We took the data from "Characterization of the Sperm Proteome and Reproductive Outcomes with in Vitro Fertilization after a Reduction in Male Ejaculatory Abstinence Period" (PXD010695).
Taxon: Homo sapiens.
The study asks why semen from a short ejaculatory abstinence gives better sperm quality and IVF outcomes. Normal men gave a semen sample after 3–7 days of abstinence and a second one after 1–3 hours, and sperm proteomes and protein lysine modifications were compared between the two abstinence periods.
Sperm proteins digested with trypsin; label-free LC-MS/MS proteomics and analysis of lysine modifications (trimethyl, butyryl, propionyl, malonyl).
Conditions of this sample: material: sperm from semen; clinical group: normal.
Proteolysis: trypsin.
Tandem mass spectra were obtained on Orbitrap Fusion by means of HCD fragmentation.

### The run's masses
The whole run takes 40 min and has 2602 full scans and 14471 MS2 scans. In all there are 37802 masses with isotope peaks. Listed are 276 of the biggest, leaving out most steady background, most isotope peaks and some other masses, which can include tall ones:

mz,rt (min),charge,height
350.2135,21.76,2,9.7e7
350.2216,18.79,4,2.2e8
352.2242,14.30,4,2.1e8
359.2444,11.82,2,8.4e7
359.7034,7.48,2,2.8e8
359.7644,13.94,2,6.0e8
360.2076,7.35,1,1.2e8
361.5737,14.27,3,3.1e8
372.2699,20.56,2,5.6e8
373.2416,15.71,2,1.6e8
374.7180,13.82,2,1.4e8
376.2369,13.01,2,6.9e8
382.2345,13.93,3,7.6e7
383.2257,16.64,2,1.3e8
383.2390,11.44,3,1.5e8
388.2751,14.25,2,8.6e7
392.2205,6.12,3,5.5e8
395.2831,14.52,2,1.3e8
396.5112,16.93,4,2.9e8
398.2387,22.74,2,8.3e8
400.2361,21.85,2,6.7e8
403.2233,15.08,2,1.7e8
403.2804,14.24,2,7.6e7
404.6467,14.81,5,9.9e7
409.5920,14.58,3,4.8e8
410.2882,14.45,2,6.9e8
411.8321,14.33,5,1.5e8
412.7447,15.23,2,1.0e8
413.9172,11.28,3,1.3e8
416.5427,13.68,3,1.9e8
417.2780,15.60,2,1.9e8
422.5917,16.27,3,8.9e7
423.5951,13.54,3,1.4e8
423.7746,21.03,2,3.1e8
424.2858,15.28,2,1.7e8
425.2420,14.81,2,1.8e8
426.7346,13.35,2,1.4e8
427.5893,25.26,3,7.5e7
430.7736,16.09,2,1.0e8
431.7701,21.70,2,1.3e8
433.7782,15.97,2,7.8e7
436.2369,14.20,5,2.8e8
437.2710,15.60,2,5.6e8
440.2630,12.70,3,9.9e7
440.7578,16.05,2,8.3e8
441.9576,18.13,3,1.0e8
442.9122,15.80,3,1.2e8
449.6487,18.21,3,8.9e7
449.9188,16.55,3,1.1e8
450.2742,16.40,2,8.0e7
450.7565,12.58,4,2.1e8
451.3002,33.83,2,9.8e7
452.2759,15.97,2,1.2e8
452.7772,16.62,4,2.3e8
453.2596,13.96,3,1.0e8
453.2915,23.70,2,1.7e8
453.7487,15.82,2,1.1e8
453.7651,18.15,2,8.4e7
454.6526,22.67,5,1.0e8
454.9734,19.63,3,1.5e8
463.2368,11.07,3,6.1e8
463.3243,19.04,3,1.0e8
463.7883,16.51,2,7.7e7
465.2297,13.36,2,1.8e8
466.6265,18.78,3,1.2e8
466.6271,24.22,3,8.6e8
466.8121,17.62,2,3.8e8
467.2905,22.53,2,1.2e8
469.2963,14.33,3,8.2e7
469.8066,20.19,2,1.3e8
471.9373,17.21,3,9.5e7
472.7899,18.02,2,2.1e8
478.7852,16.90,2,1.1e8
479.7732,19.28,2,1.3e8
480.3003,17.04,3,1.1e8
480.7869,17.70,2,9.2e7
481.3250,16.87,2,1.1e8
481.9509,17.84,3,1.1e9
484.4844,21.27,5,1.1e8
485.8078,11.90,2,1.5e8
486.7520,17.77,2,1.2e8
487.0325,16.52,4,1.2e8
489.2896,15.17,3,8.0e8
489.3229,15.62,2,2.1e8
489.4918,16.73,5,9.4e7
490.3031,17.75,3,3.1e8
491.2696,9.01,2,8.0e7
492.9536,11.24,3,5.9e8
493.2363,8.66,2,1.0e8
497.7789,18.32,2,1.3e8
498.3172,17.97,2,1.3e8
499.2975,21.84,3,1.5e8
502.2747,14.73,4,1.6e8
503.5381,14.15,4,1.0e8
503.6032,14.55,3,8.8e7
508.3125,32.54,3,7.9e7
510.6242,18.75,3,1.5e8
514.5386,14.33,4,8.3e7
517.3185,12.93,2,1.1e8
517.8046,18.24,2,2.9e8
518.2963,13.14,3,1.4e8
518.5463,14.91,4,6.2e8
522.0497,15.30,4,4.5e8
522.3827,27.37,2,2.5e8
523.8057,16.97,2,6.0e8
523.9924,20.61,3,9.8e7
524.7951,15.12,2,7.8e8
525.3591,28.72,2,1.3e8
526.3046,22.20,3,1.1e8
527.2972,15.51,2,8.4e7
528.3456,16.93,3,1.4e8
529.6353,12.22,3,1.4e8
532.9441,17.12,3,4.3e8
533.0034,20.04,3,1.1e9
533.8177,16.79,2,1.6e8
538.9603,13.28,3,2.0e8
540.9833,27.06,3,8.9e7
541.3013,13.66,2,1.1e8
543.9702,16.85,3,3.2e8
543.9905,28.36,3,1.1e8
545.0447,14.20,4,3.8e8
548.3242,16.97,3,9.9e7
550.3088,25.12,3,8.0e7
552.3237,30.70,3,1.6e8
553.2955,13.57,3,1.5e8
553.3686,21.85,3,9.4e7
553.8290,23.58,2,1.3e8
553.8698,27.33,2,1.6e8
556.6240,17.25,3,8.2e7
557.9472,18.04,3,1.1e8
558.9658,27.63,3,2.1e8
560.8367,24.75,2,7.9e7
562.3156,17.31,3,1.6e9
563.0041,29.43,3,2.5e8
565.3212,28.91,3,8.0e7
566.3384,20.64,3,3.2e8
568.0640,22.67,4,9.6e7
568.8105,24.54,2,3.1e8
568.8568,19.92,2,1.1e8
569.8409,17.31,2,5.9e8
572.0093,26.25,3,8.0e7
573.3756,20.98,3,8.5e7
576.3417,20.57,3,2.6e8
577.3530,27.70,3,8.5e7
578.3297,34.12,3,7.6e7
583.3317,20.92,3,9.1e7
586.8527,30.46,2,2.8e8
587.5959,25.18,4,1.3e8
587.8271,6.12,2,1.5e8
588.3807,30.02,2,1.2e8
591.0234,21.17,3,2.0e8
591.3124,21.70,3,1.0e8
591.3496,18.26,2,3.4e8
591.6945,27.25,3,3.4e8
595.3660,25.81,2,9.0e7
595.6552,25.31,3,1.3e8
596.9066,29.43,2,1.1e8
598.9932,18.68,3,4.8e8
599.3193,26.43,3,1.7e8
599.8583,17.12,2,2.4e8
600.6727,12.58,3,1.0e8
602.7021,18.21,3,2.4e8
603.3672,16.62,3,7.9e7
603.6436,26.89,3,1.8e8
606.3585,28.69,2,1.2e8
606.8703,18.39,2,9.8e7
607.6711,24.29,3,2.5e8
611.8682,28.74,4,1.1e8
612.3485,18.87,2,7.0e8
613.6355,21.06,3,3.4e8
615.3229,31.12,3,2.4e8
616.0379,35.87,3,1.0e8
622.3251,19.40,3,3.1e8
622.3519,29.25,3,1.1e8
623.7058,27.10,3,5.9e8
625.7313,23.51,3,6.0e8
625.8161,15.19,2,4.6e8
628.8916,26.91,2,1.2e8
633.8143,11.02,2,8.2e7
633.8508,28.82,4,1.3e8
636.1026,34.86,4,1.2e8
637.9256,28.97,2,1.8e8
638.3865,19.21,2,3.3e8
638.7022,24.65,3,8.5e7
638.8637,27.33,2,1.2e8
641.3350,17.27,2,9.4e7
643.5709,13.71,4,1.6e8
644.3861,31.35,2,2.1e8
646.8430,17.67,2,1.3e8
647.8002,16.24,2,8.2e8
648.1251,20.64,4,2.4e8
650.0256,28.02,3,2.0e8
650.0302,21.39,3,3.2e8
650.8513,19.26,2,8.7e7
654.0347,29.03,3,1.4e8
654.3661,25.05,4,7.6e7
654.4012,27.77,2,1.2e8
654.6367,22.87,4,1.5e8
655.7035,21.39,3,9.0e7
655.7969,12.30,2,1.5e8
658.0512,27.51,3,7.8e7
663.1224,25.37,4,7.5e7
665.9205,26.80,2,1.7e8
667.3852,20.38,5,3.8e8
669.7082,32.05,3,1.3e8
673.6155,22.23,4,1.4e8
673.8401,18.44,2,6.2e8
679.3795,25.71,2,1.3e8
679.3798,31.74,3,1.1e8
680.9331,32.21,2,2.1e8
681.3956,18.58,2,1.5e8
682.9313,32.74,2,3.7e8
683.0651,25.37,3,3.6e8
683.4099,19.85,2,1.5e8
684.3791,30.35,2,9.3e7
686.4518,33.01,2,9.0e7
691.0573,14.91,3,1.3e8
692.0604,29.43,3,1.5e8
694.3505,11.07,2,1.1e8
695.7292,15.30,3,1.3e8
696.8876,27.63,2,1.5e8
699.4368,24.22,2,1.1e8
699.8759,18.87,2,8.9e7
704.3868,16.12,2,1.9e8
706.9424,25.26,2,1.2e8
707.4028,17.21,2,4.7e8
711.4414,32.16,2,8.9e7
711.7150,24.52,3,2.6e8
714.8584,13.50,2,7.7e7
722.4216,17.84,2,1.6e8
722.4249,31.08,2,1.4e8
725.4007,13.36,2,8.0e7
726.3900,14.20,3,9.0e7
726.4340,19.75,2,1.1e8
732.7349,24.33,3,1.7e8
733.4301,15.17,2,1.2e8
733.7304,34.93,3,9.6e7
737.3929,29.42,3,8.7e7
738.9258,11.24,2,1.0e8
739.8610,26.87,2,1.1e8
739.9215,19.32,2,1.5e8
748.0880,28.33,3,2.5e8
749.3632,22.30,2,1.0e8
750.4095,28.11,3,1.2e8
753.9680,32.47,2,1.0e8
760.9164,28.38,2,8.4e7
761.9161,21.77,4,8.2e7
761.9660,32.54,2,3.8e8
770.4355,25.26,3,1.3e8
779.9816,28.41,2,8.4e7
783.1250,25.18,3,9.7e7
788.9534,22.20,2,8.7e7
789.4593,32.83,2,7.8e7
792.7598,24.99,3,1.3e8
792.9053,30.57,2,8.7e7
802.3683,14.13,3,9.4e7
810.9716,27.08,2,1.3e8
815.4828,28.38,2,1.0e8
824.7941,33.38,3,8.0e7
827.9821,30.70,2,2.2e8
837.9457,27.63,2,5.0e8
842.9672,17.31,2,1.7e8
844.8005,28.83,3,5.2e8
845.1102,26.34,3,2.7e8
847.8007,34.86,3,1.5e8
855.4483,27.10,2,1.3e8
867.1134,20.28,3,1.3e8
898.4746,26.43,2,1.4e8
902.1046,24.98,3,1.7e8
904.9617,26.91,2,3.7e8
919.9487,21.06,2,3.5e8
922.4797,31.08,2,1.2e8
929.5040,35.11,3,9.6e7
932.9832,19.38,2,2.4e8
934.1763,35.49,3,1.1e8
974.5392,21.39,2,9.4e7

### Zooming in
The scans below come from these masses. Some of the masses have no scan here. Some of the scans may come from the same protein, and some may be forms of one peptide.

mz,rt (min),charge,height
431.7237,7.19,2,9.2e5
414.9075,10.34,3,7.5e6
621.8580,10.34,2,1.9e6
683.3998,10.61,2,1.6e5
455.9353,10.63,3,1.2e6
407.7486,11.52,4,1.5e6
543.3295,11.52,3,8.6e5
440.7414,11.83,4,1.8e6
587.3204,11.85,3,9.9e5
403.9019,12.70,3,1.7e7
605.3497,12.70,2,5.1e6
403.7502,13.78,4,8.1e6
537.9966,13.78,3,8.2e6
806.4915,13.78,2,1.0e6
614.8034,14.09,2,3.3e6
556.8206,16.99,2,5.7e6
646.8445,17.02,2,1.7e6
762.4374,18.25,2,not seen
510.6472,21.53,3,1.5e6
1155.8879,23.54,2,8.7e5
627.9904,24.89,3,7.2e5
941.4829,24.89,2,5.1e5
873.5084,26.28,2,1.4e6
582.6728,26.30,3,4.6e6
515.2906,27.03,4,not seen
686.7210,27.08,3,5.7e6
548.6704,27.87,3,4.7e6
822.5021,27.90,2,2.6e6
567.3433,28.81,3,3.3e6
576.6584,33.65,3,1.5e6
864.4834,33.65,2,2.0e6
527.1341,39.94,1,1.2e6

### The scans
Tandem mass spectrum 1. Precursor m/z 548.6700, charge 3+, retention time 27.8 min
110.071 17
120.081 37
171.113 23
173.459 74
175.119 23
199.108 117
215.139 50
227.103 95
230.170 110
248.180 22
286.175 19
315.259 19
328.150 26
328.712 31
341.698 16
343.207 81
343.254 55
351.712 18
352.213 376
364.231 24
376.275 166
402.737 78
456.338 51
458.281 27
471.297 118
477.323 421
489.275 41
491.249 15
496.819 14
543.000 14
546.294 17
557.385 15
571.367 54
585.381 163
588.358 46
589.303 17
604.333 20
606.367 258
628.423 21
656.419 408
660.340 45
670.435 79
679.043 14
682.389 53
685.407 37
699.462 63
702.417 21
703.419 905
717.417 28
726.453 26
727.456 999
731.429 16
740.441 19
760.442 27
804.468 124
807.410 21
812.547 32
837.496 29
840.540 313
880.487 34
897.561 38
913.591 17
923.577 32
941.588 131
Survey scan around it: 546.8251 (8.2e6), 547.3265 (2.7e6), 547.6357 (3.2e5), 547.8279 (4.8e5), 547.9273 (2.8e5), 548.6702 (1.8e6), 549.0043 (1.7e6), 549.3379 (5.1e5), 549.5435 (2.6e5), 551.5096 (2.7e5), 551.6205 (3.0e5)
Explained peaks: 376.275 = y1, 477.323 = y2, 606.367 = y3, 703.419 = y4, 352.213 = y4^2, 804.468 = y5, 402.737 = y5^2, 343.254 = b1, 456.338 = b2, 585.381 = b3, 656.419 = b4, 727.456 = b5, 840.540 = b6, 941.588 = b7, 588.358 = y3-H2O, 685.407 = y4-H2O, 343.207 = y4-H2O^2, 923.577 = b7-H2O, 315.259 = a1, 557.385 = a3, 628.423 = a4, 699.462 = a5, 812.547 = a6, 913.591 = a7, 543.000 = prec-NH3^3, 171.113 = internal-TP-CO, 199.108 = internal-TP, 215.139 = internal-IT, 227.103 = internal-PE, 286.175 = internal-AIT, 328.150 = internal-TPE, 230.170 = whole tag
Rank 1: (+229.16)-LLEAAITPETK(+229.16) (confidence 99%)
Apparently also in the isolation window: (+229.16)-VELVPPTPAEIPR (3+, m/z 549.66): 175.119 = y1, 458.281 = b2, 571.367 = b3, 670.435 = b4, 682.389 = y6, 880.487 = y8

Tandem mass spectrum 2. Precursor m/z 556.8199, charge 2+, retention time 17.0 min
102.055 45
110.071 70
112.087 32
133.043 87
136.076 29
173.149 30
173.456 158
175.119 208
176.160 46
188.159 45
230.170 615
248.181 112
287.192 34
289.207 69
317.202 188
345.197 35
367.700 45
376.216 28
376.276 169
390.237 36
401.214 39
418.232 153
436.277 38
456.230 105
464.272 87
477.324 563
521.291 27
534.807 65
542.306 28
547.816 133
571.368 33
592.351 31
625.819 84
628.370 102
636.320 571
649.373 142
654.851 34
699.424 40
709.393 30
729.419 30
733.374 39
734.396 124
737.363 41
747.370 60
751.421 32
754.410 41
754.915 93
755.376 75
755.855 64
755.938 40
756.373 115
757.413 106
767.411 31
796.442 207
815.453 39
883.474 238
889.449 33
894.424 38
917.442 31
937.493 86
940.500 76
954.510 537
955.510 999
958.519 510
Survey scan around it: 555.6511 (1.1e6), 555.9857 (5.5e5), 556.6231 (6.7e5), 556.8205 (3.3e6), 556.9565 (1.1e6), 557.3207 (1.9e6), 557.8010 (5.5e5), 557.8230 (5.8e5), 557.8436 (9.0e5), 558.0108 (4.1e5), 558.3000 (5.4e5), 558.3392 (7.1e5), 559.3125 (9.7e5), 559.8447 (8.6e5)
Explained peaks: no ion series assigned
Rank 1: unassigned
Part of the spectrum fits: (+229.16)-GMPLEC(+57.02)PPRPER (3+, m/z 556.62): 175.119 = y1, 401.214 = y3, 418.232 = b2, 628.370 = b4, 751.421 = y6, 757.413 = b5, 917.442 = b6

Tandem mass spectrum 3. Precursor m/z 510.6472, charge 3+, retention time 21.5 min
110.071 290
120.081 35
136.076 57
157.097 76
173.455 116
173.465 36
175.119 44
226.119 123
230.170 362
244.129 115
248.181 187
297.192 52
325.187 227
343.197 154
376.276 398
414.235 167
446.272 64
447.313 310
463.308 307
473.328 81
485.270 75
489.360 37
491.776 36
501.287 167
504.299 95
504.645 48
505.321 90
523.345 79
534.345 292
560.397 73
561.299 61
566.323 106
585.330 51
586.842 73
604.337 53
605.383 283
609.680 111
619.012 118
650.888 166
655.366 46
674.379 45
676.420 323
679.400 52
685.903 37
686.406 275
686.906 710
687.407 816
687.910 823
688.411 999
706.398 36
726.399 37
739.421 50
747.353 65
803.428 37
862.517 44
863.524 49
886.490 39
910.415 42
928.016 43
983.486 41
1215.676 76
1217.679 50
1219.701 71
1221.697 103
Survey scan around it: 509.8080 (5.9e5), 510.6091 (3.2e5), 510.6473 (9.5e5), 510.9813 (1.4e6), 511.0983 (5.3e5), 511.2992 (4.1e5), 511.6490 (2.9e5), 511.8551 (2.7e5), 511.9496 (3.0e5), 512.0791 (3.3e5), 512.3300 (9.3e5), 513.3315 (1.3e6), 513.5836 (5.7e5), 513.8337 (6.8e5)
Explained peaks: 376.276 = y1, 523.345 = y2, 739.421 = y4, 886.490 = y5, 504.299 = b5^2, 504.645 = prec-H2O^3, 120.081 = imm. F, 230.170 = whole tag
Rank 1: (+229.16)-GK(+229.16)FSEFK(+229.16) (confidence 90%)

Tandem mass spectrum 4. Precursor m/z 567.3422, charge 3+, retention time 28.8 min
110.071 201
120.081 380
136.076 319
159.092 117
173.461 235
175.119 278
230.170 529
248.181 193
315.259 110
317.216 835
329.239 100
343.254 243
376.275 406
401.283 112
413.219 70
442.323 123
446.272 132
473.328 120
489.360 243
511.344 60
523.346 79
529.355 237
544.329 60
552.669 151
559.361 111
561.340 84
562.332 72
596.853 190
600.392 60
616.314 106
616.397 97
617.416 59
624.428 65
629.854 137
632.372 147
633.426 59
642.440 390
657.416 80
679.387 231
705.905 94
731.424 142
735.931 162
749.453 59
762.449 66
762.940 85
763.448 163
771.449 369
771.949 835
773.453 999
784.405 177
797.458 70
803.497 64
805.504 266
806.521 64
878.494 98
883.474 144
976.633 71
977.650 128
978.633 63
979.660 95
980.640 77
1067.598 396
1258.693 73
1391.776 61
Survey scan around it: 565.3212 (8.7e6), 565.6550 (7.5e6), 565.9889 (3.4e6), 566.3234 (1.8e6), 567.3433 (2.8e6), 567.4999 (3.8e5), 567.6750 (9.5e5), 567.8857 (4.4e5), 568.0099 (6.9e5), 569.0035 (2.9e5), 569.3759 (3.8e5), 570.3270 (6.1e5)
Explained peaks: 175.119 = y1, 633.426 = y3, 317.216 = y3^2, 1258.693 = y8, 629.854 = y8^2, 679.387 = y9^2, 343.254 = b1, 442.323 = b2, 529.355 = b3, 642.440 = b4, 805.504 = b5, 1067.598 = b7, 763.448 = b9^2, 616.397 = y3-NH3, 731.424 = y4-NH3, 878.494 = y5-NH3, 511.344 = b3-H2O, 624.428 = b4-H2O, 315.259 = a1, 561.340 = prec-H2O^3, 120.081 = imm. F, 136.076 = imm. Y, 230.170 = whole tag
Rank 1: (+229.16)-LVSLYFDTK(+229.16)R (confidence 99%)

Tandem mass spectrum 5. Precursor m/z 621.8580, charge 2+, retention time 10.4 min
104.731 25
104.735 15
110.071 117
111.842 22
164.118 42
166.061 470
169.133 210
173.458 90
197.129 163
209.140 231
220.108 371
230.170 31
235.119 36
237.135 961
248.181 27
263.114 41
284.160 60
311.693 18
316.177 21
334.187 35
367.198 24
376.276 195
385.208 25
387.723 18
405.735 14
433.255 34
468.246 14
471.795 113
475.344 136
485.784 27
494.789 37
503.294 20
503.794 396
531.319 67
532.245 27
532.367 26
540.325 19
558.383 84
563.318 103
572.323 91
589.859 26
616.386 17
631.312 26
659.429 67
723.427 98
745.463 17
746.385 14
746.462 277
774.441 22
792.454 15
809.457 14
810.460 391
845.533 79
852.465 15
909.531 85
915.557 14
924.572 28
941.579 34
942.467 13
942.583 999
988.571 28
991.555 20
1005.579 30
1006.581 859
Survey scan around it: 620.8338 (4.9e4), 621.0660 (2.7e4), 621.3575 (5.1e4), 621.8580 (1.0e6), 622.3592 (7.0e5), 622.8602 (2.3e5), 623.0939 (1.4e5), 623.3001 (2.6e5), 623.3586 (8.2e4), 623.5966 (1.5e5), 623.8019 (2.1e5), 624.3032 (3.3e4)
Explained peaks: 376.276 = y1, 475.344 = y2, 723.427 = y4, 810.460 = y5, 405.735 = y5^2, 909.531 = y6, 1006.581 = y7, 503.794 = y7^2, 572.323 = y8^2, 237.135 = b2, 334.187 = b3, 433.255 = b4, 558.383 = y3-CH4SO, 659.429 = y4-CH4SO, 746.462 = y5-CH4SO, 792.454 = y5-H2O, 845.533 = y6-CH4SO, 942.583 = y7-CH4SO, 988.571 = y7-H2O, 471.795 = y7-CH4SO^2, 494.789 = y7-H2O^2, 540.325 = y8-CH4SO^2, 563.318 = y8-H2O^2, 316.177 = b3-H2O, 209.140 = a2, 589.859 = prec-CH4SO^2, 169.133 = internal-PV-CO, 197.129 = internal-PV, 235.119 = internal-HP, 284.160 = internal-PVS, 385.208 = internal-PVST, 532.245 = internal-PVSTM(+15.99), 631.312 = internal-PVSTM(+15.99)V, 110.071 = imm. H, 230.170 = whole tag
Rank 1: VHPVSTM(+15.99)VK(+229.16) (confidence 99%)

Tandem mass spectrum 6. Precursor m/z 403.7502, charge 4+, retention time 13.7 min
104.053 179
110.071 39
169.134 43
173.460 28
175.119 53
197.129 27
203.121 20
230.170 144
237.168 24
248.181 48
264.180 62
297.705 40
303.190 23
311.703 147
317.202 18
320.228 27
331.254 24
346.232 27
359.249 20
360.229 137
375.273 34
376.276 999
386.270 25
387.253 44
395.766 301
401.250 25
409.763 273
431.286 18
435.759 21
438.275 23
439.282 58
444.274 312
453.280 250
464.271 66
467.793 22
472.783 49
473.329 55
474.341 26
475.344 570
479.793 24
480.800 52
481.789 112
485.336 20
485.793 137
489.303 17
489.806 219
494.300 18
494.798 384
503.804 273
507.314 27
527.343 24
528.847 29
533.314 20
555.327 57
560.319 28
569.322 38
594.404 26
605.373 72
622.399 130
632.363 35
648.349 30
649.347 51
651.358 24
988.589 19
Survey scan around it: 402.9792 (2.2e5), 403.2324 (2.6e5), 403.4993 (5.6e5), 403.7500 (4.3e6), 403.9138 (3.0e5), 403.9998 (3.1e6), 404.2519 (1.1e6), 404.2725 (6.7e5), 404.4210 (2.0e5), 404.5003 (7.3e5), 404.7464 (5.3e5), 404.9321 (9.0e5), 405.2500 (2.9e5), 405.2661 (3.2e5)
Explained peaks: 376.276 = y1, 475.344 = y2, 386.270 = b1, 485.336 = b2, 622.399 = b3, 311.703 = b3^2, 360.229 = b4^2, 409.763 = b5^2, 453.280 = b6^2, 503.804 = b7^2, 569.322 = b8^2, 359.249 = y1-NH3, 605.373 = b3-NH3, 303.190 = b3-NH3^2, 401.250 = b5-NH3^2, 444.274 = b6-H2O^2, 988.589 = b7-H2O, 494.798 = b7-H2O^2, 560.319 = b8-H2O^2, 594.404 = a3, 169.134 = internal-PV-CO, 197.129 = internal-PV, 104.053 = imm. M, 110.071 = imm. H, 230.170 = whole tag
Rank 1: (+229.16)-RVHPVSTMVK(+229.16) (confidence 99%)

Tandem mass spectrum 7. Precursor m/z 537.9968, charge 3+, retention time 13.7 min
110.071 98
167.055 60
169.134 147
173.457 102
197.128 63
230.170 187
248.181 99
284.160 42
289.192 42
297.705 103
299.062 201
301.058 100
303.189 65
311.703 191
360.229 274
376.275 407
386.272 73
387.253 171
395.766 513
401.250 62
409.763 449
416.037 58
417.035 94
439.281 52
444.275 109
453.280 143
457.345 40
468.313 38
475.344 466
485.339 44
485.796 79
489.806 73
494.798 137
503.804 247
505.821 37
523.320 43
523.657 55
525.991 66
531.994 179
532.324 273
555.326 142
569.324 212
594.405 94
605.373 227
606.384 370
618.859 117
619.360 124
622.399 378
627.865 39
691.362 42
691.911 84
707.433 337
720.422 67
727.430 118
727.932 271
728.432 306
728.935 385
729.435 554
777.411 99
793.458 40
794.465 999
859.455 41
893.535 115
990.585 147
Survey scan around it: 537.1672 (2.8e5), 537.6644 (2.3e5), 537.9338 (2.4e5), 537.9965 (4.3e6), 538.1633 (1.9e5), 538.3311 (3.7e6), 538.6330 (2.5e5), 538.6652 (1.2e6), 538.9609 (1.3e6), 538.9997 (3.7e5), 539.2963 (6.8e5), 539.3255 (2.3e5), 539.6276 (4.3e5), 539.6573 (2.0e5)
Same neutral mass as scan 6, at another charge and at about the same time. Shared peaks include scan 6's b3^2, b4^2, b5^2, b6^2, b7^2, b8^2, y1 and y2.
Explained peaks: 376.275 = y1, 475.344 = y2, 606.384 = y3, 707.433 = y4, 794.465 = y5, 893.535 = y6, 990.585 = y7, 386.272 = b1, 485.339 = b2, 622.399 = b3, 311.703 = b3^2, 360.229 = b4^2, 409.763 = b5^2, 453.280 = b6^2, 503.804 = b7^2, 569.324 = b8^2, 618.859 = b9^2, 555.326 = y8-H2O^2, 468.313 = b2-NH3, 605.373 = b3-NH3, 303.189 = b3-NH3^2, 401.250 = b5-NH3^2, 444.275 = b6-H2O^2, 494.798 = b7-H2O^2, 457.345 = a2, 594.405 = a3, 531.994 = prec-H2O^3, 532.324 = prec-NH3^3, 169.134 = internal-PV-CO, 197.128 = internal-PV, 284.160 = internal-PVS, 110.071 = imm. H, 230.170 = whole tag, 619.360 = b9^2 M+1
Rank 1: (+229.16)-RVHPVSTMVK(+229.16) (confidence 99%)

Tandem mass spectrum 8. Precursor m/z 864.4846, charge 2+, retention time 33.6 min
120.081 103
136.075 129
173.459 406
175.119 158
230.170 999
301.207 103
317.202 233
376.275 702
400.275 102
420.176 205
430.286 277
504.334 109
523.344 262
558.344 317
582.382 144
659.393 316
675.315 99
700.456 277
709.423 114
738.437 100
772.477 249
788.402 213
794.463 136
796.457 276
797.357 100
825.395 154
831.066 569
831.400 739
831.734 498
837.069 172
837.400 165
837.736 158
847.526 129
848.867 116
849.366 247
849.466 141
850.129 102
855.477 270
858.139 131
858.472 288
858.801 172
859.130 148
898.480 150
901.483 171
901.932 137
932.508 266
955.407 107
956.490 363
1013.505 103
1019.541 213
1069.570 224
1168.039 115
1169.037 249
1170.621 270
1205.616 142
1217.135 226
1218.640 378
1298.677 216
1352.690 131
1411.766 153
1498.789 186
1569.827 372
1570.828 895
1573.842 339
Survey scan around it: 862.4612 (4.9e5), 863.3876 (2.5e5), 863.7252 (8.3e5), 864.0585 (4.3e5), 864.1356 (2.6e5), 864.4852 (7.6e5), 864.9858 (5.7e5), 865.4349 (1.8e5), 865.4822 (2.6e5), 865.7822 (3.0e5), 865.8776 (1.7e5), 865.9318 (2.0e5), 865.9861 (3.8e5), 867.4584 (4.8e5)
Explained peaks: 376.275 = y1, 523.344 = y2, 709.423 = y3, 796.457 = y4, 956.490 = y5, 1069.570 = y6, 1170.621 = y7, 1298.677 = y8, 1411.766 = y9, 317.202 = b1, 430.286 = b2, 558.344 = b3, 659.393 = b4, 772.477 = b5, 932.508 = b6, 1019.541 = b7, 1205.616 = b8, 1352.690 = b9, 855.477 = prec-H2O^2, 120.081 = imm. F, 230.170 = whole tag
Rank 1: (+229.16)-SLQTIC(+57.02)SWFK(+229.16) (confidence 99%)

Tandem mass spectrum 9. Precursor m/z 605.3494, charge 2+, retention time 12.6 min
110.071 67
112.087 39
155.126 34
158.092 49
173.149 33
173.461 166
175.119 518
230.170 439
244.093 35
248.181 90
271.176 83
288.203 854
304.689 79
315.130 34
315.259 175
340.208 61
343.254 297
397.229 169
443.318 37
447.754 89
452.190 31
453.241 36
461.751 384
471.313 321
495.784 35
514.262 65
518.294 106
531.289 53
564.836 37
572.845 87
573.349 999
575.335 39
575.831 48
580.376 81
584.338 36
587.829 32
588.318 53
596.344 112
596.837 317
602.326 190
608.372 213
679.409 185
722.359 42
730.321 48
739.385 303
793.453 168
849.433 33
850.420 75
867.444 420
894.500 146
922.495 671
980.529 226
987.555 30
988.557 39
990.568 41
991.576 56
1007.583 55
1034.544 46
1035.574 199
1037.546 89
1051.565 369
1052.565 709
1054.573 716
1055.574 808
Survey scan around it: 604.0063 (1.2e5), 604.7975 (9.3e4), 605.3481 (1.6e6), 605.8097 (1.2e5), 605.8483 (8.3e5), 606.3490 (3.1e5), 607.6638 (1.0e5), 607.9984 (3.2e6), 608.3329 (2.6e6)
Explained peaks: 175.119 = y1, 288.203 = y2, 531.289 = y4, 602.326 = y5, 739.385 = y6, 867.444 = y7, 343.254 = b1, 471.313 = b2, 608.372 = b3, 679.409 = b4, 340.208 = b4^2, 793.453 = b5, 397.229 = b5^2, 922.495 = b6, 461.751 = b6^2, 1035.574 = b7, 518.294 = b7^2, 158.092 = y1-NH3, 271.176 = y2-NH3, 514.262 = y4-NH3, 722.359 = y6-NH3, 849.433 = y7-H2O, 850.420 = y7-NH3, 453.241 = b6-NH3^2, 315.259 = a1, 443.318 = a2, 580.376 = a3, 894.500 = a6, 1007.583 = a7, 596.344 = prec-H2O^2, 596.837 = prec-NH3^2, 244.093 = internal-NE, 315.130 = internal-ANE, 452.190 = internal-HANE, 110.071 = imm. H, 112.087 = imm. R-NH3, 230.170 = whole tag
Rank 1: (+229.16)-LQHANELR (confidence 99%)

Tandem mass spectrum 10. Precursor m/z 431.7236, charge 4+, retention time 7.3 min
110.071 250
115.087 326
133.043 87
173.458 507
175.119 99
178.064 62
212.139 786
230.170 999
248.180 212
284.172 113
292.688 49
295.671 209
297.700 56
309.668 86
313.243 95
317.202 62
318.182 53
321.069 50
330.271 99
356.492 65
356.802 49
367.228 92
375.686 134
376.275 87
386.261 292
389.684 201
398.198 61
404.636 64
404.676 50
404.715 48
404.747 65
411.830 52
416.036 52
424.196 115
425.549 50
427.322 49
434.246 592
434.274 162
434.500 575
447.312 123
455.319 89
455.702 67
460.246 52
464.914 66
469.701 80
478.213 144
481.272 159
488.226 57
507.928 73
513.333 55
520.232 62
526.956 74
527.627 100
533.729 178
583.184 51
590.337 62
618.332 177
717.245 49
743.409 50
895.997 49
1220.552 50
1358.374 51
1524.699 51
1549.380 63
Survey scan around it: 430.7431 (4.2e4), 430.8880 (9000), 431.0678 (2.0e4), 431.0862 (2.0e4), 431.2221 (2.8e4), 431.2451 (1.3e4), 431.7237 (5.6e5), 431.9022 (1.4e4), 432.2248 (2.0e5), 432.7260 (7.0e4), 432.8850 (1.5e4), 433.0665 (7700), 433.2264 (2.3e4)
Explained peaks: no ion series assigned
Rank 1: no reliable match

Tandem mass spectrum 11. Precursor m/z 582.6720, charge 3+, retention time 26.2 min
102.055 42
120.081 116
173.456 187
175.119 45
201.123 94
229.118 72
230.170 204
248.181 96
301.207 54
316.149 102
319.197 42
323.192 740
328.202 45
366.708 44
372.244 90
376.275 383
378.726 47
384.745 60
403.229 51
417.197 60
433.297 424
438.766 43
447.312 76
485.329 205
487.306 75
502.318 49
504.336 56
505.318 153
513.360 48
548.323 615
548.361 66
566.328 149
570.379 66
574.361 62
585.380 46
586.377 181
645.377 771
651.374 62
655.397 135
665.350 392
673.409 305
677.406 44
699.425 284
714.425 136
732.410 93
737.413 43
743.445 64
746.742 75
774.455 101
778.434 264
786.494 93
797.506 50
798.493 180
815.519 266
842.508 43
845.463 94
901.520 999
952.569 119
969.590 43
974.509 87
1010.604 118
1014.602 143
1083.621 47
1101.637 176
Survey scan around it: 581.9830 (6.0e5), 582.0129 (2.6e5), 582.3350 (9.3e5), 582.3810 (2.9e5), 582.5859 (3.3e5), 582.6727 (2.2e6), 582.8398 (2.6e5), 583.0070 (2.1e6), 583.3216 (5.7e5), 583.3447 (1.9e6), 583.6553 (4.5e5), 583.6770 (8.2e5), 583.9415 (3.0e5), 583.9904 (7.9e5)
Explained peaks: 376.275 = y1, 433.297 = y2, 548.323 = y3, 645.377 = y4, 323.192 = y4^2, 732.410 = y5, 366.708 = y5^2, 301.207 = b1, 372.244 = b2, 485.329 = b3, 586.377 = b4, 673.409 = b5, 786.494 = b6, 901.520 = b7, 1014.602 = b8, 1101.637 = b9, 655.397 = b5-H2O, 1083.621 = b9-H2O, 201.123 = internal-SL, 229.118 = internal-LD, 316.149 = internal-SLD, 417.197 = internal-TSLD, 230.170 = whole tag
Rank 1: (+229.16)-AAITSLDLSPN(+0.98)GK(+229.16) (confidence 99%)

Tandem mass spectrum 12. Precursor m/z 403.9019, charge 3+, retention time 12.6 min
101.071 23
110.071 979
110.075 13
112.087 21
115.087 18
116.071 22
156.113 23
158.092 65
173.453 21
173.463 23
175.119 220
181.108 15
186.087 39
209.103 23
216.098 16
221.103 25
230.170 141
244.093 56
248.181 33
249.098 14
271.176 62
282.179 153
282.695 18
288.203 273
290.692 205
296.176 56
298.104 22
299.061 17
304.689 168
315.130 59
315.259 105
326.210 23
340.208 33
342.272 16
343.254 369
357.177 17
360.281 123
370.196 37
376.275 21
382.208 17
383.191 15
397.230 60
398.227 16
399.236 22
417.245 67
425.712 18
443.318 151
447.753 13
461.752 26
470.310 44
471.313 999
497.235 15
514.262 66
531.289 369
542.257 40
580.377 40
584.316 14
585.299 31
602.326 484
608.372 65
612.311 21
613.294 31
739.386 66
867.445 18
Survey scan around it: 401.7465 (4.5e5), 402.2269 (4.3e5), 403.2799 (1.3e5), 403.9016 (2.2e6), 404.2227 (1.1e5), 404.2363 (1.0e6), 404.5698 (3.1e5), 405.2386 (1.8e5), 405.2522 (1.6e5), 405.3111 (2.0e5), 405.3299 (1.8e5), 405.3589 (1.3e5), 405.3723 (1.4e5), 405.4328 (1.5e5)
Same neutral mass as scan 9, at another charge and at about the same time. Shared peaks include scan 9's b5^2, b6^2, y1, y2, y4, y5, y6 and y7.
Explained peaks: 175.119 = y1, 288.203 = y2, 417.245 = y3, 531.289 = y4, 602.326 = y5, 739.386 = y6, 370.196 = y6^2, 867.445 = y7, 343.254 = b1, 471.313 = b2, 608.372 = b3, 304.689 = b3^2, 340.208 = b4^2, 397.230 = b5^2, 461.752 = b6^2, 158.092 = y1-NH3, 271.176 = y2-NH3, 399.236 = y3-H2O, 514.262 = y4-NH3, 584.316 = y5-H2O, 585.299 = y5-NH3, 425.712 = y7-NH3^2, 296.176 = b3-NH3^2, 315.259 = a1, 443.318 = a2, 580.377 = a3, 398.227 = prec-NH3^3, 181.108 = internal-HA-CO, 186.087 = internal-AN, 209.103 = internal-HA, 216.098 = internal-NE-CO, 244.093 = internal-NE, 315.130 = internal-ANE, 357.177 = internal-NEL, 101.071 = imm. Q, 110.071 = imm. H, 112.087 = imm. R-NH3, 230.170 = whole tag
Rank 1: (+229.16)-LQHANELR (confidence 99%)

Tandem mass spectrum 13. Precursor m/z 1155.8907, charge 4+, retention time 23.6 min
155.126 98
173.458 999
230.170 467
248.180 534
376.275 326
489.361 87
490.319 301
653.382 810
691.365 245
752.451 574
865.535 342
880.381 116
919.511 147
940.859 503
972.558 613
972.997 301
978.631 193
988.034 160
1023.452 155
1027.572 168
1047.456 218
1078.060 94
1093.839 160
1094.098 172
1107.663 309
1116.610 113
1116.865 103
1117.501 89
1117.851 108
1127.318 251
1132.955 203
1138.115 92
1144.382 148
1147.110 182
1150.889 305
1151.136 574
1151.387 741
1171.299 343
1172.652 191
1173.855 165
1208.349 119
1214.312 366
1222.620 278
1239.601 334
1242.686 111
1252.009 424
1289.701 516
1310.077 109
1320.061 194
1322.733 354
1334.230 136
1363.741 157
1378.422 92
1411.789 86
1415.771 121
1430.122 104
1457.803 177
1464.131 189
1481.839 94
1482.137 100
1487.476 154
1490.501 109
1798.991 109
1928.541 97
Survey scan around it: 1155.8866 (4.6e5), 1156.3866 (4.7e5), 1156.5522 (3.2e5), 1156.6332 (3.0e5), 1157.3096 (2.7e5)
Explained peaks: no ion series assigned
Rank 1: unknown

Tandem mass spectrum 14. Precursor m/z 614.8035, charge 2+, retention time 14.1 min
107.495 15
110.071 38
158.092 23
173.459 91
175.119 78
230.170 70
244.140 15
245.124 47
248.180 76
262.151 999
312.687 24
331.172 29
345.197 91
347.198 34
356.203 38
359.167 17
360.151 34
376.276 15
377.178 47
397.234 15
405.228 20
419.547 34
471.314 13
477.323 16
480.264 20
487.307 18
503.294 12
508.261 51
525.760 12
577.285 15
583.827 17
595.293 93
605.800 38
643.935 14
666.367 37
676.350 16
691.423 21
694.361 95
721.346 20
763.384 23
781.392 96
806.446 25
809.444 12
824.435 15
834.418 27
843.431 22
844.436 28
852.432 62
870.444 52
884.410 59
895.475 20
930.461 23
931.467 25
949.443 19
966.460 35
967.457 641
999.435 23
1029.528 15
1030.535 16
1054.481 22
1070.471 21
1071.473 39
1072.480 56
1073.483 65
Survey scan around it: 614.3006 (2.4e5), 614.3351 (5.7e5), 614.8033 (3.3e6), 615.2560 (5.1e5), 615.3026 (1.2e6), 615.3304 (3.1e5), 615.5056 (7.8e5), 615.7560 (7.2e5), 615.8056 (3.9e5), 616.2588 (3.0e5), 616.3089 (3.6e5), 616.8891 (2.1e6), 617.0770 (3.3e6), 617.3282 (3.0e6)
Explained peaks: 175.119 = y1, 262.151 = y2, 377.178 = y3, 721.346 = y7, 884.410 = y8, 345.197 = b1, 508.261 = b2, 595.293 = b3, 694.361 = b4, 781.392 = b5, 852.432 = b6, 967.457 = b7, 1054.481 = b8, 158.092 = y1-NH3, 244.140 = y2-H2O, 245.124 = y2-NH3, 359.167 = y3-H2O, 360.151 = y3-NH3, 577.285 = b3-H2O, 676.350 = b4-H2O, 763.384 = b5-H2O, 834.418 = b6-H2O, 949.443 = b7-H2O, 480.264 = a2, 666.367 = a4, 824.435 = a6, 605.800 = prec-H2O^2, 230.170 = whole tag
Rank 1: (+229.16)-DYSVSAN(+0.98)SR (confidence 99%)

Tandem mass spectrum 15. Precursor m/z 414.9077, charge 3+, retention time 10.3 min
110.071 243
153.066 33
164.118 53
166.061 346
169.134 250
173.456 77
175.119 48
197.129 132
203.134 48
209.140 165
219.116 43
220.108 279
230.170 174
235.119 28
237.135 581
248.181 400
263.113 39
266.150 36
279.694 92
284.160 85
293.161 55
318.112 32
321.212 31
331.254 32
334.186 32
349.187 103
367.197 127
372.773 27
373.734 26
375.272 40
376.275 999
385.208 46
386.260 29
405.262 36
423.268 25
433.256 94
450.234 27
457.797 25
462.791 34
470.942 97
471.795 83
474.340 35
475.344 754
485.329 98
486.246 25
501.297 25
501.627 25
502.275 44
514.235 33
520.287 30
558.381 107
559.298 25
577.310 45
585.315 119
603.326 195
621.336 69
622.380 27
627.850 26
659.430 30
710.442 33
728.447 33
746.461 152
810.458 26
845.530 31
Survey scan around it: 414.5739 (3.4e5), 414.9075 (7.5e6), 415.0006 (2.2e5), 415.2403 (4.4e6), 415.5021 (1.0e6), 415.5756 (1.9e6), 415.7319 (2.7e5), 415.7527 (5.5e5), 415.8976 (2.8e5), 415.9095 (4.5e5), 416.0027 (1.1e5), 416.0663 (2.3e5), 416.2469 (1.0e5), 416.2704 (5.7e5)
Same neutral mass as scan 5, at another charge and at about the same time. The peaks in common include that scan's b2, b3, b4, y1, y2 and y5.
Explained peaks: 376.275 = y1, 475.344 = y2, 622.380 = y3, 810.458 = y5, 237.135 = b2, 334.186 = b3, 433.256 = b4, 520.287 = b5, 621.336 = b6, 558.381 = y3-CH4SO, 659.430 = y4-CH4SO, 746.461 = y5-CH4SO, 845.530 = y6-CH4SO, 502.275 = b5-H2O, 603.326 = b6-H2O, 209.140 = a2, 405.262 = a4, 169.134 = internal-PV-CO, 197.129 = internal-PV, 235.119 = internal-HP, 266.150 = internal-PVS-H2O, 284.160 = internal-PVS, 385.208 = internal-PVST, 110.071 = imm. H, 230.170 = whole tag
Rank 1: VHPVSTM(+15.99)VK(+229.16) (confidence 99%)

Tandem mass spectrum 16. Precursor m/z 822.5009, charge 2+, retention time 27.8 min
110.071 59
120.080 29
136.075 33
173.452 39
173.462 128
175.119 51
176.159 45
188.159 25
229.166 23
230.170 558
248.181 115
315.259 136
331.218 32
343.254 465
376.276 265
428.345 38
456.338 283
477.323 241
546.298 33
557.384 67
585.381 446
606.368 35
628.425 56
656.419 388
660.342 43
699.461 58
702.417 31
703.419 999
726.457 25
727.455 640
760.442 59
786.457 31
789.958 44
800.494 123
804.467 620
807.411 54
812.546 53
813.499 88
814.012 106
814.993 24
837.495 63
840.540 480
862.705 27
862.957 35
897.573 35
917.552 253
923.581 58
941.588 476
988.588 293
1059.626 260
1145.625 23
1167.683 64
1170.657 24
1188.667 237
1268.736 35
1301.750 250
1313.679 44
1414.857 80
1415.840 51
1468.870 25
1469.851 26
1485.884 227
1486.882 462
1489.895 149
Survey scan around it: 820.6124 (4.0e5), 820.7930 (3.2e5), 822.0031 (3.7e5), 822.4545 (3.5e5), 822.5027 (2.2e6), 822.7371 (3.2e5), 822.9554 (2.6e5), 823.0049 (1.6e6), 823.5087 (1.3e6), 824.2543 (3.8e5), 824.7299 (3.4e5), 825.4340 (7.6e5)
Same neutral mass as scan 1, at another charge and at about the same time. Recurring here: scan 1's b5, b6, b7, y1, y2, y3, y4 and y5.
Explained peaks: 376.276 = y1, 477.323 = y2, 606.368 = y3, 703.419 = y4, 804.467 = y5, 917.552 = y6, 988.588 = y7, 1059.626 = y8, 1188.667 = y9, 1301.750 = y10, 343.254 = b1, 456.338 = b2, 585.381 = b3, 656.419 = b4, 727.455 = b5, 840.540 = b6, 941.588 = b7, 1167.683 = b9, 1268.736 = b10, 786.457 = y5-H2O, 1170.657 = y9-H2O, 923.581 = b7-H2O, 315.259 = a1, 428.345 = a2, 557.384 = a3, 628.425 = a4, 699.461 = a5, 812.546 = a6, 813.499 = prec-H2O^2, 230.170 = whole tag
Rank 1: (+229.16)-LLEAAITPETK(+229.16) (confidence 99%)

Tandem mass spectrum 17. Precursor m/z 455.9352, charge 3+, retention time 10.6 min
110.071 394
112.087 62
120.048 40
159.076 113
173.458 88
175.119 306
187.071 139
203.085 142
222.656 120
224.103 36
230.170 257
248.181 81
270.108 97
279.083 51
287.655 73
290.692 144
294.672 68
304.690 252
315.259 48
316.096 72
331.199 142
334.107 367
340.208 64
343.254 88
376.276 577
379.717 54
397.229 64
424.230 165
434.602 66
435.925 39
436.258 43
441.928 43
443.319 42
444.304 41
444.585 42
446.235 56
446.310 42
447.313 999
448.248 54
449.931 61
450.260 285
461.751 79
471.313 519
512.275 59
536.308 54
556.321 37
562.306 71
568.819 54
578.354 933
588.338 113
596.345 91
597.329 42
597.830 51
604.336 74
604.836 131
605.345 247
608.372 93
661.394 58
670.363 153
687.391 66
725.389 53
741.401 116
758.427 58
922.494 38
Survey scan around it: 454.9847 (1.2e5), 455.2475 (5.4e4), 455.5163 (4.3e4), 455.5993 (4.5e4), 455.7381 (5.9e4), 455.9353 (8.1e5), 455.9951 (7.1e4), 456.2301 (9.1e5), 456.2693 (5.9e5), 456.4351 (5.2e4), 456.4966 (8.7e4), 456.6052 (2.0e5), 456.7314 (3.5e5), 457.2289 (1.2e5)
Relative to scan 9, the neutral mass is about 156.10 Da heavier. The peaks in common include that scan's b1, b2, b3, b4^2, b5^2, b6, b6^2 and y1. Moved by the same mass, divided by the ion's charge: scan 9's b7^2 to 596.345 (b8^2 here), y2 to 444.304 (y3 here), y4 to 687.391 (y5 here), y5 to 758.427 (y6 here).
Explained peaks: 175.119 = y1, 444.304 = y3, 222.656 = y3^2, 687.391 = y5, 758.427 = y6, 379.717 = y6^2, 448.248 = y7^2, 512.275 = y8^2, 343.254 = b1, 471.313 = b2, 608.372 = b3, 304.690 = b3^2, 340.208 = b4^2, 397.229 = b5^2, 922.494 = b6, 461.751 = b6^2, 596.345 = b8^2, 556.321 = y4-NH3, 670.363 = y5-NH3, 741.401 = y6-NH3, 661.394 = b4-H2O, 331.199 = b4-H2O^2, 315.259 = a1, 443.319 = a2, 449.931 = prec-H2O^3, 450.260 = prec-NH3^3, 110.071 = imm. H, 112.087 = imm. R-NH3, 230.170 = whole tag
Rank 1: (+229.16)-LQHANELRR (confidence 99%)

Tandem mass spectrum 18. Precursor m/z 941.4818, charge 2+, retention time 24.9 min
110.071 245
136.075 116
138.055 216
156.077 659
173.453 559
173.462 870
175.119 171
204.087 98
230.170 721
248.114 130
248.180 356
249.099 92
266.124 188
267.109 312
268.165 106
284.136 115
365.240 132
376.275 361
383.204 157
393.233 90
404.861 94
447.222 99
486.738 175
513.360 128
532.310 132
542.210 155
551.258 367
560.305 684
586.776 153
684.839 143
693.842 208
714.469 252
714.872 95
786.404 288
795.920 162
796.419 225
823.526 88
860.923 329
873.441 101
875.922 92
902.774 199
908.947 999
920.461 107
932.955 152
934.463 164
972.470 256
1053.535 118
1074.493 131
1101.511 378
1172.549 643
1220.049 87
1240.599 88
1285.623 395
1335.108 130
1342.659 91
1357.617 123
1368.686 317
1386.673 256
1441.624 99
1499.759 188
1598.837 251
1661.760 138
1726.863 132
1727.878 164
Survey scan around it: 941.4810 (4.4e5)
Explained peaks: 156.077 = y1, 284.136 = y2, 383.204 = y3, 447.222 = b2, 560.305 = b3, 786.404 = b5, 972.470 = b7, 1101.511 = b8, 1172.549 = b9, 1285.623 = b10, 1386.673 = b11, 1499.759 = b12, 1598.837 = b13, 266.124 = y2-H2O, 267.109 = y2-NH3, 1368.686 = b11-H2O, 532.310 = a3, 542.210 = internal-PEGEE, 110.071 = imm. H, 230.170 = whole tag
Rank 1: (+229.16)-GC(+57.02)IPEGEEAITIVQH (confidence 99%)

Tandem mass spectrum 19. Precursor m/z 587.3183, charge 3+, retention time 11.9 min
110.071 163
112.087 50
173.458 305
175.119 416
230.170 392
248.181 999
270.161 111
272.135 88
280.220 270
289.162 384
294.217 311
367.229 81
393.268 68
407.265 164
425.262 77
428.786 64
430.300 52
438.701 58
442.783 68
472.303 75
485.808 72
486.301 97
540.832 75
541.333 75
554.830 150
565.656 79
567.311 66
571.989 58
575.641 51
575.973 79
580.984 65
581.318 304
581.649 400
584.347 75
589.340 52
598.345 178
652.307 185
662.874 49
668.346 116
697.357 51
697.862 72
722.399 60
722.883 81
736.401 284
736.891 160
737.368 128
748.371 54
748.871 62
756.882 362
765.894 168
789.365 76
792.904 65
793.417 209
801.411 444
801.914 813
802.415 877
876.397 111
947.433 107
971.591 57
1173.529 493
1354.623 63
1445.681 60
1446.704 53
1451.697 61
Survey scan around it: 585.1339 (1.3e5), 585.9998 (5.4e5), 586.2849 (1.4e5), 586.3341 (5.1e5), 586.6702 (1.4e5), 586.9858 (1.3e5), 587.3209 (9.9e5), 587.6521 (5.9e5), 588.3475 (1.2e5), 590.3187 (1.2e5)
Explained peaks: 175.119 = y1, 289.162 = y2, 652.307 = y5, 789.365 = y6, 876.397 = y7, 438.701 = y7^2, 947.433 = y8, 1173.529 = y10, 294.217 = b1^2, 407.265 = b3^2, 442.783 = b4^2, 971.591 = b5, 486.301 = b5^2, 554.830 = b6^2, 598.345 = b7^2, 736.401 = b9^2, 793.417 = b10^2, 272.135 = y2-NH3, 589.340 = b7-H2O^2, 662.874 = b8-H2O^2, 581.318 = prec-H2O^3, 581.649 = prec-NH3^3, 110.071 = imm. H, 112.087 = imm. R-NH3, 230.170 = whole tag
Rank 1: (+229.16)-K(+229.16)PEASHSFENR (confidence 99%)

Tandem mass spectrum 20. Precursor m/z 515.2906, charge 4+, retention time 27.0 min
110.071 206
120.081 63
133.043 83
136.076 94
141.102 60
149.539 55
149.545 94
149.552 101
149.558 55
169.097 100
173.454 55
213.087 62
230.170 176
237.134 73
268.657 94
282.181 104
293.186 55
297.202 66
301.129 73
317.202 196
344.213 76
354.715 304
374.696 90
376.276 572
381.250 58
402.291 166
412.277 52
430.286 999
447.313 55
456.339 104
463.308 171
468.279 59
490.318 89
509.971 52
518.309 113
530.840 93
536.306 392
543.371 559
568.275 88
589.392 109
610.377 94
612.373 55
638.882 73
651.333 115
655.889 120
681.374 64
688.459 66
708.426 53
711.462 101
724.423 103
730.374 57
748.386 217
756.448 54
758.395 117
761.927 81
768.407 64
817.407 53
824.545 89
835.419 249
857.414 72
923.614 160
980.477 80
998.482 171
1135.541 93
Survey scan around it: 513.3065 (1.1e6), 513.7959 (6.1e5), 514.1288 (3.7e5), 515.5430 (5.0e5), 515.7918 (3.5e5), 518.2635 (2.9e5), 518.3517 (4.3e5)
Explained peaks: 376.276 = y1, 536.306 = y2, 268.657 = y2^2, 651.333 = y3, 748.386 = y4, 374.696 = y4^2, 835.419 = y5, 998.482 = y6, 1135.541 = y7, 568.275 = y7^2, 758.395 = y11^2, 317.202 = b1, 430.286 = b2, 543.371 = b3, 711.462 = b5, 824.545 = b6, 923.614 = b7, 530.840 = b8^2, 612.373 = b9^2, 655.889 = b10^2, 761.927 = b12^2, 730.374 = y4-H2O, 817.407 = y5-H2O, 980.477 = y6-H2O, 412.277 = b2-H2O, 402.291 = a2, 141.102 = internal-PA-CO, 169.097 = internal-PA, 213.087 = internal-PD, 237.134 = internal-VH, 282.181 = internal-IPA, 301.129 = internal-HY, 381.250 = internal-PAIV, 518.309 = internal-PAIVH, 681.374 = internal-PAIVHY, 110.071 = imm. H, 133.043 = imm. C(cam), 136.076 = imm. Y, 230.170 = whole tag
Rank 1: (+229.16)-SIIPAIVHYSPDC(+57.02)K(+229.16) (confidence 99%)

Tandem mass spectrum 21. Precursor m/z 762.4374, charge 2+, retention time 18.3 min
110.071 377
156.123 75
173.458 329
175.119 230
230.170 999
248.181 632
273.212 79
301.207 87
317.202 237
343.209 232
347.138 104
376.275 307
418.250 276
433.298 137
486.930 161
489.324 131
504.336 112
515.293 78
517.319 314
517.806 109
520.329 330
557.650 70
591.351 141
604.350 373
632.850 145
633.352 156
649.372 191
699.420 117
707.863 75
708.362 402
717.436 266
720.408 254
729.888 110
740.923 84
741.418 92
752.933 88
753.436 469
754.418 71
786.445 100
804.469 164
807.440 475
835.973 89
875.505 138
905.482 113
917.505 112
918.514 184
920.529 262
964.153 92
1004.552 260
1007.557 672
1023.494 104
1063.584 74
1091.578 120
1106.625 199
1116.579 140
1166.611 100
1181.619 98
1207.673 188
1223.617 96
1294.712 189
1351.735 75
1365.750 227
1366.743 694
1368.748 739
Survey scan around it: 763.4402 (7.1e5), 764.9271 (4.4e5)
Explained peaks: 376.275 = y1, 433.298 = y2, 520.329 = y3, 649.372 = y4, 720.408 = y5, 807.440 = y6, 920.529 = y7, 1007.557 = y8, 1106.625 = y9, 1207.673 = y10, 317.202 = b1, 418.250 = b2, 517.319 = b3, 604.350 = b4, 717.436 = b5, 804.469 = b6, 875.505 = b7, 1004.552 = b8, 1091.578 = b9, 699.420 = b5-H2O, 489.324 = a3, 1063.584 = a9, 753.436 = prec-H2O^2, 230.170 = whole tag
Rank 1: (+229.16)-STVSLSAESGK(+229.16) (confidence 99%)

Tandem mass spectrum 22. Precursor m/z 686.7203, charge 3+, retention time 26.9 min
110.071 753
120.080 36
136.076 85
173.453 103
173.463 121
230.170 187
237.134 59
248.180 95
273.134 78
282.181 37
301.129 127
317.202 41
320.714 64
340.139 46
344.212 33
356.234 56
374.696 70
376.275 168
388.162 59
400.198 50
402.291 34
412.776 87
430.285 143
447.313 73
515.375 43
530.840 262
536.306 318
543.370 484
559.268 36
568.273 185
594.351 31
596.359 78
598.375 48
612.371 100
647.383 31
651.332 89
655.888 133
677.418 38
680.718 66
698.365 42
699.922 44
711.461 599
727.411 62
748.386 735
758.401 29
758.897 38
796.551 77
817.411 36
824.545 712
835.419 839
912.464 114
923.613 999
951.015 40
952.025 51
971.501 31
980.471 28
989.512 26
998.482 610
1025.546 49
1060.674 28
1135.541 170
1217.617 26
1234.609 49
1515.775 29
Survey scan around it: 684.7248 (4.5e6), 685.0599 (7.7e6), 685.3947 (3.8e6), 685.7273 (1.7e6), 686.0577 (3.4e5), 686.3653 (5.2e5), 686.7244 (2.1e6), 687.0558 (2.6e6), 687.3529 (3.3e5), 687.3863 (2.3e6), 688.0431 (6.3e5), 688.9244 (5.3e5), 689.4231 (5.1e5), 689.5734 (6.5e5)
The same neutral mass as scan 20, at another charge and at about the same time. The peaks in common include that scan's y3, y4, y4^2, y5, y6, y7, y7^2 and y11^2.
Explained peaks: 376.275 = y1, 536.306 = y2, 651.332 = y3, 748.386 = y4, 374.696 = y4^2, 835.419 = y5, 998.482 = y6, 1135.541 = y7, 568.273 = y7^2, 1234.609 = y8, 1515.775 = y11, 758.401 = y11^2, 317.202 = b1, 430.285 = b2, 543.370 = b3, 711.461 = b5, 824.545 = b6, 923.613 = b7, 1060.674 = b8, 530.840 = b8^2, 612.371 = b9^2, 655.888 = b10^2, 817.411 = y5-H2O, 980.471 = y6-H2O, 559.268 = y7-H2O^2, 402.291 = a2, 515.375 = a3, 796.551 = a6, 680.718 = prec-H2O^3, 237.134 = internal-VH, 273.134 = internal-HY-CO, 282.181 = internal-IPA, 301.129 = internal-HY, 388.162 = internal-HYS, 400.198 = internal-VHY, 110.071 = imm. H, 136.076 = imm. Y, 230.170 = whole tag, 758.897 = y11^2 M+1
Rank 1: (+229.16)-SIIPAIVHYSPDC(+57.02)K(+229.16) (confidence 99%)

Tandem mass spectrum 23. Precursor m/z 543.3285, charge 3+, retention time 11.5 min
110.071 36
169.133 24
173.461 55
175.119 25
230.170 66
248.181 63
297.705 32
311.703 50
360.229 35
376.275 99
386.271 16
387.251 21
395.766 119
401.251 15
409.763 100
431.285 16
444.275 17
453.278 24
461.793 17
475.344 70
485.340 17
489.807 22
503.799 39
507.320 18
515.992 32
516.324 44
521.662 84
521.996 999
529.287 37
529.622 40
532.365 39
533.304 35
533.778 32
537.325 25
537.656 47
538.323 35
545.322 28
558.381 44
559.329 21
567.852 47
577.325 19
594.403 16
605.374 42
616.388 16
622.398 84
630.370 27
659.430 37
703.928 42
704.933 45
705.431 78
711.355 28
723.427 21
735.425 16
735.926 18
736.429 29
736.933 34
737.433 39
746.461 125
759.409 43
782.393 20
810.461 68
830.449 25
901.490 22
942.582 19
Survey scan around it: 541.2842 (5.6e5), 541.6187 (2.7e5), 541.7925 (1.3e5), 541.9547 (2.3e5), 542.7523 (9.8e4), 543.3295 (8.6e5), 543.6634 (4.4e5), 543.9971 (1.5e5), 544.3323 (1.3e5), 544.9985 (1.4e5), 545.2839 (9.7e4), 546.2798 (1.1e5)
Relative to scan 6, this peptide measures about 15.99 Da heavier. Recurring here: scan 6's b3, b3^2, b4^2, b5^2, b6^2, b7^2, y1 and y2. Shifted by that mass, divided by the ion's charge: that scan's b8^2 to 577.325.
Explained peaks: 376.275 = y1, 475.344 = y2, 723.427 = y4, 810.461 = y5, 386.271 = b1, 485.340 = b2, 622.398 = b3, 311.703 = b3^2, 360.229 = b4^2, 409.763 = b5^2, 453.278 = b6^2, 503.799 = b7^2, 577.325 = b8^2, 558.381 = y3-CH4SO, 659.430 = y4-CH4SO, 746.461 = y5-CH4SO, 942.582 = y7-CH4SO, 605.374 = b3-NH3, 401.251 = b5-NH3^2, 444.275 = b6-H2O^2, 594.403 = a3, 521.996 = prec-CH4SO^3, 537.325 = prec-H2O^3, 537.656 = prec-NH3^3, 110.071 = imm. H, 230.170 = whole tag
Rank 1: (+229.16)-RVHPVSTM(+15.99)VK(+229.16) (confidence 99%)

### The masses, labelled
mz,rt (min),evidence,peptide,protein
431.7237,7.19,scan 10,unlabelled,-
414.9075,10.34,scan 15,VHPVSTM(+15.99)VK(+229.16),LDHC
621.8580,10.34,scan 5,VHPVSTM(+15.99)VK(+229.16),LDHC
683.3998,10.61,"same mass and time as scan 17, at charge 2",(+229.16)-LQHANELRR,CFAP45
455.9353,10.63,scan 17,(+229.16)-LQHANELRR,CFAP45
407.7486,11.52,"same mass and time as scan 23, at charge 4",(+229.16)-RVHPVSTM(+15.99)VK(+229.16),LDHC
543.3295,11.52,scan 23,(+229.16)-RVHPVSTM(+15.99)VK(+229.16),LDHC
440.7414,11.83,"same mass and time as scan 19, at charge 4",(+229.16)-K(+229.16)PEASHSFENR,NDUFV3
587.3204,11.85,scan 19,(+229.16)-K(+229.16)PEASHSFENR,NDUFV3
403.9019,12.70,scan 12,(+229.16)-LQHANELR,CFAP45
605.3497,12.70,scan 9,(+229.16)-LQHANELR,CFAP45
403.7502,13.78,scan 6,(+229.16)-RVHPVSTMVK(+229.16),LDHC
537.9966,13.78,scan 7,(+229.16)-RVHPVSTMVK(+229.16),LDHC
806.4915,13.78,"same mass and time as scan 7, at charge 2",(+229.16)-RVHPVSTMVK(+229.16),LDHC
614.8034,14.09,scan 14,(+229.16)-DYSVSAN(+0.98)SR,LDHC
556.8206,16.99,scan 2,unlabelled,-
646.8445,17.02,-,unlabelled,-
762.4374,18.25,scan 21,(+229.16)-STVSLSAESGK(+229.16),NDUFV3 (or a close relative)
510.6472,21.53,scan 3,(+229.16)-GK(+229.16)FSEFK(+229.16),POC1B
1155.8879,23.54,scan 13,unlabelled,-
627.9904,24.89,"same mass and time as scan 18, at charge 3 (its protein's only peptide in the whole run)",(+229.16)-GC(+57.02)IPEGEEAITIVQH,TEX101 (rests on one peptide)
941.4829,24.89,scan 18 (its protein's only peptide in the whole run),(+229.16)-GC(+57.02)IPEGEEAITIVQH,TEX101 (rests on one peptide)
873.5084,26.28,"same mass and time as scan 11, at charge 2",(+229.16)-AAITSLDLSPN(+0.98)GK(+229.16),POC1B
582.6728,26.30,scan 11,(+229.16)-AAITSLDLSPN(+0.98)GK(+229.16),POC1B
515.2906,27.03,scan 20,(+229.16)-SIIPAIVHYSPDC(+57.02)K(+229.16),LDHC
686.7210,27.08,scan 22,(+229.16)-SIIPAIVHYSPDC(+57.02)K(+229.16),LDHC
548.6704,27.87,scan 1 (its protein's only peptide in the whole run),(+229.16)-LLEAAITPETK(+229.16),CTH (rests on one peptide)
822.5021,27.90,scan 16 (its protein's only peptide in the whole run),(+229.16)-LLEAAITPETK(+229.16),CTH (rests on one peptide)
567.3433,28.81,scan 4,(+229.16)-LVSLYFDTK(+229.16)R,PSMD11
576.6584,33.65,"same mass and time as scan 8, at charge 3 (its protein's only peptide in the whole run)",(+229.16)-SLQTIC(+57.02)SWFK(+229.16),UFSP2 (rests on one peptide)
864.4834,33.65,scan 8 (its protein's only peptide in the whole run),(+229.16)-SLQTIC(+57.02)SWFK(+229.16),UFSP2 (rests on one peptide)
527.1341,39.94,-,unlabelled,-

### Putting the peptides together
- Scans 3 and 11: 2 peptides of POC1 centriolar protein homolog B (POC1B, Q8TC44). These scans cover residues 19-31 and 93-99 of its 478 residues.
- Scans 5, 6, 7, 14, 15, 20, 22 and 23: 4 peptides of L-lactate dehydrogenase C chain (LDHC, P07864). These scans cover residues 82-90, 119-132 and 269-278 of its 332 residues.
- Scans 9, 12 and 17: 2 peptides of Cilia- and flagella-associated protein 45 (CFAP45, Q9UL16). These scans cover residues 472-480 of its 551 residues.
- Scans 19 and 21: 2 peptides of Isoform 2 of NADH dehydrogenase [ubiquinone] flavoprotein 3, mitochondrial (NDUFV3, P56181-2). These scans cover residues 30-40 and 187-197 of its 473 residues. 1 of the peptides could also come from a close relative.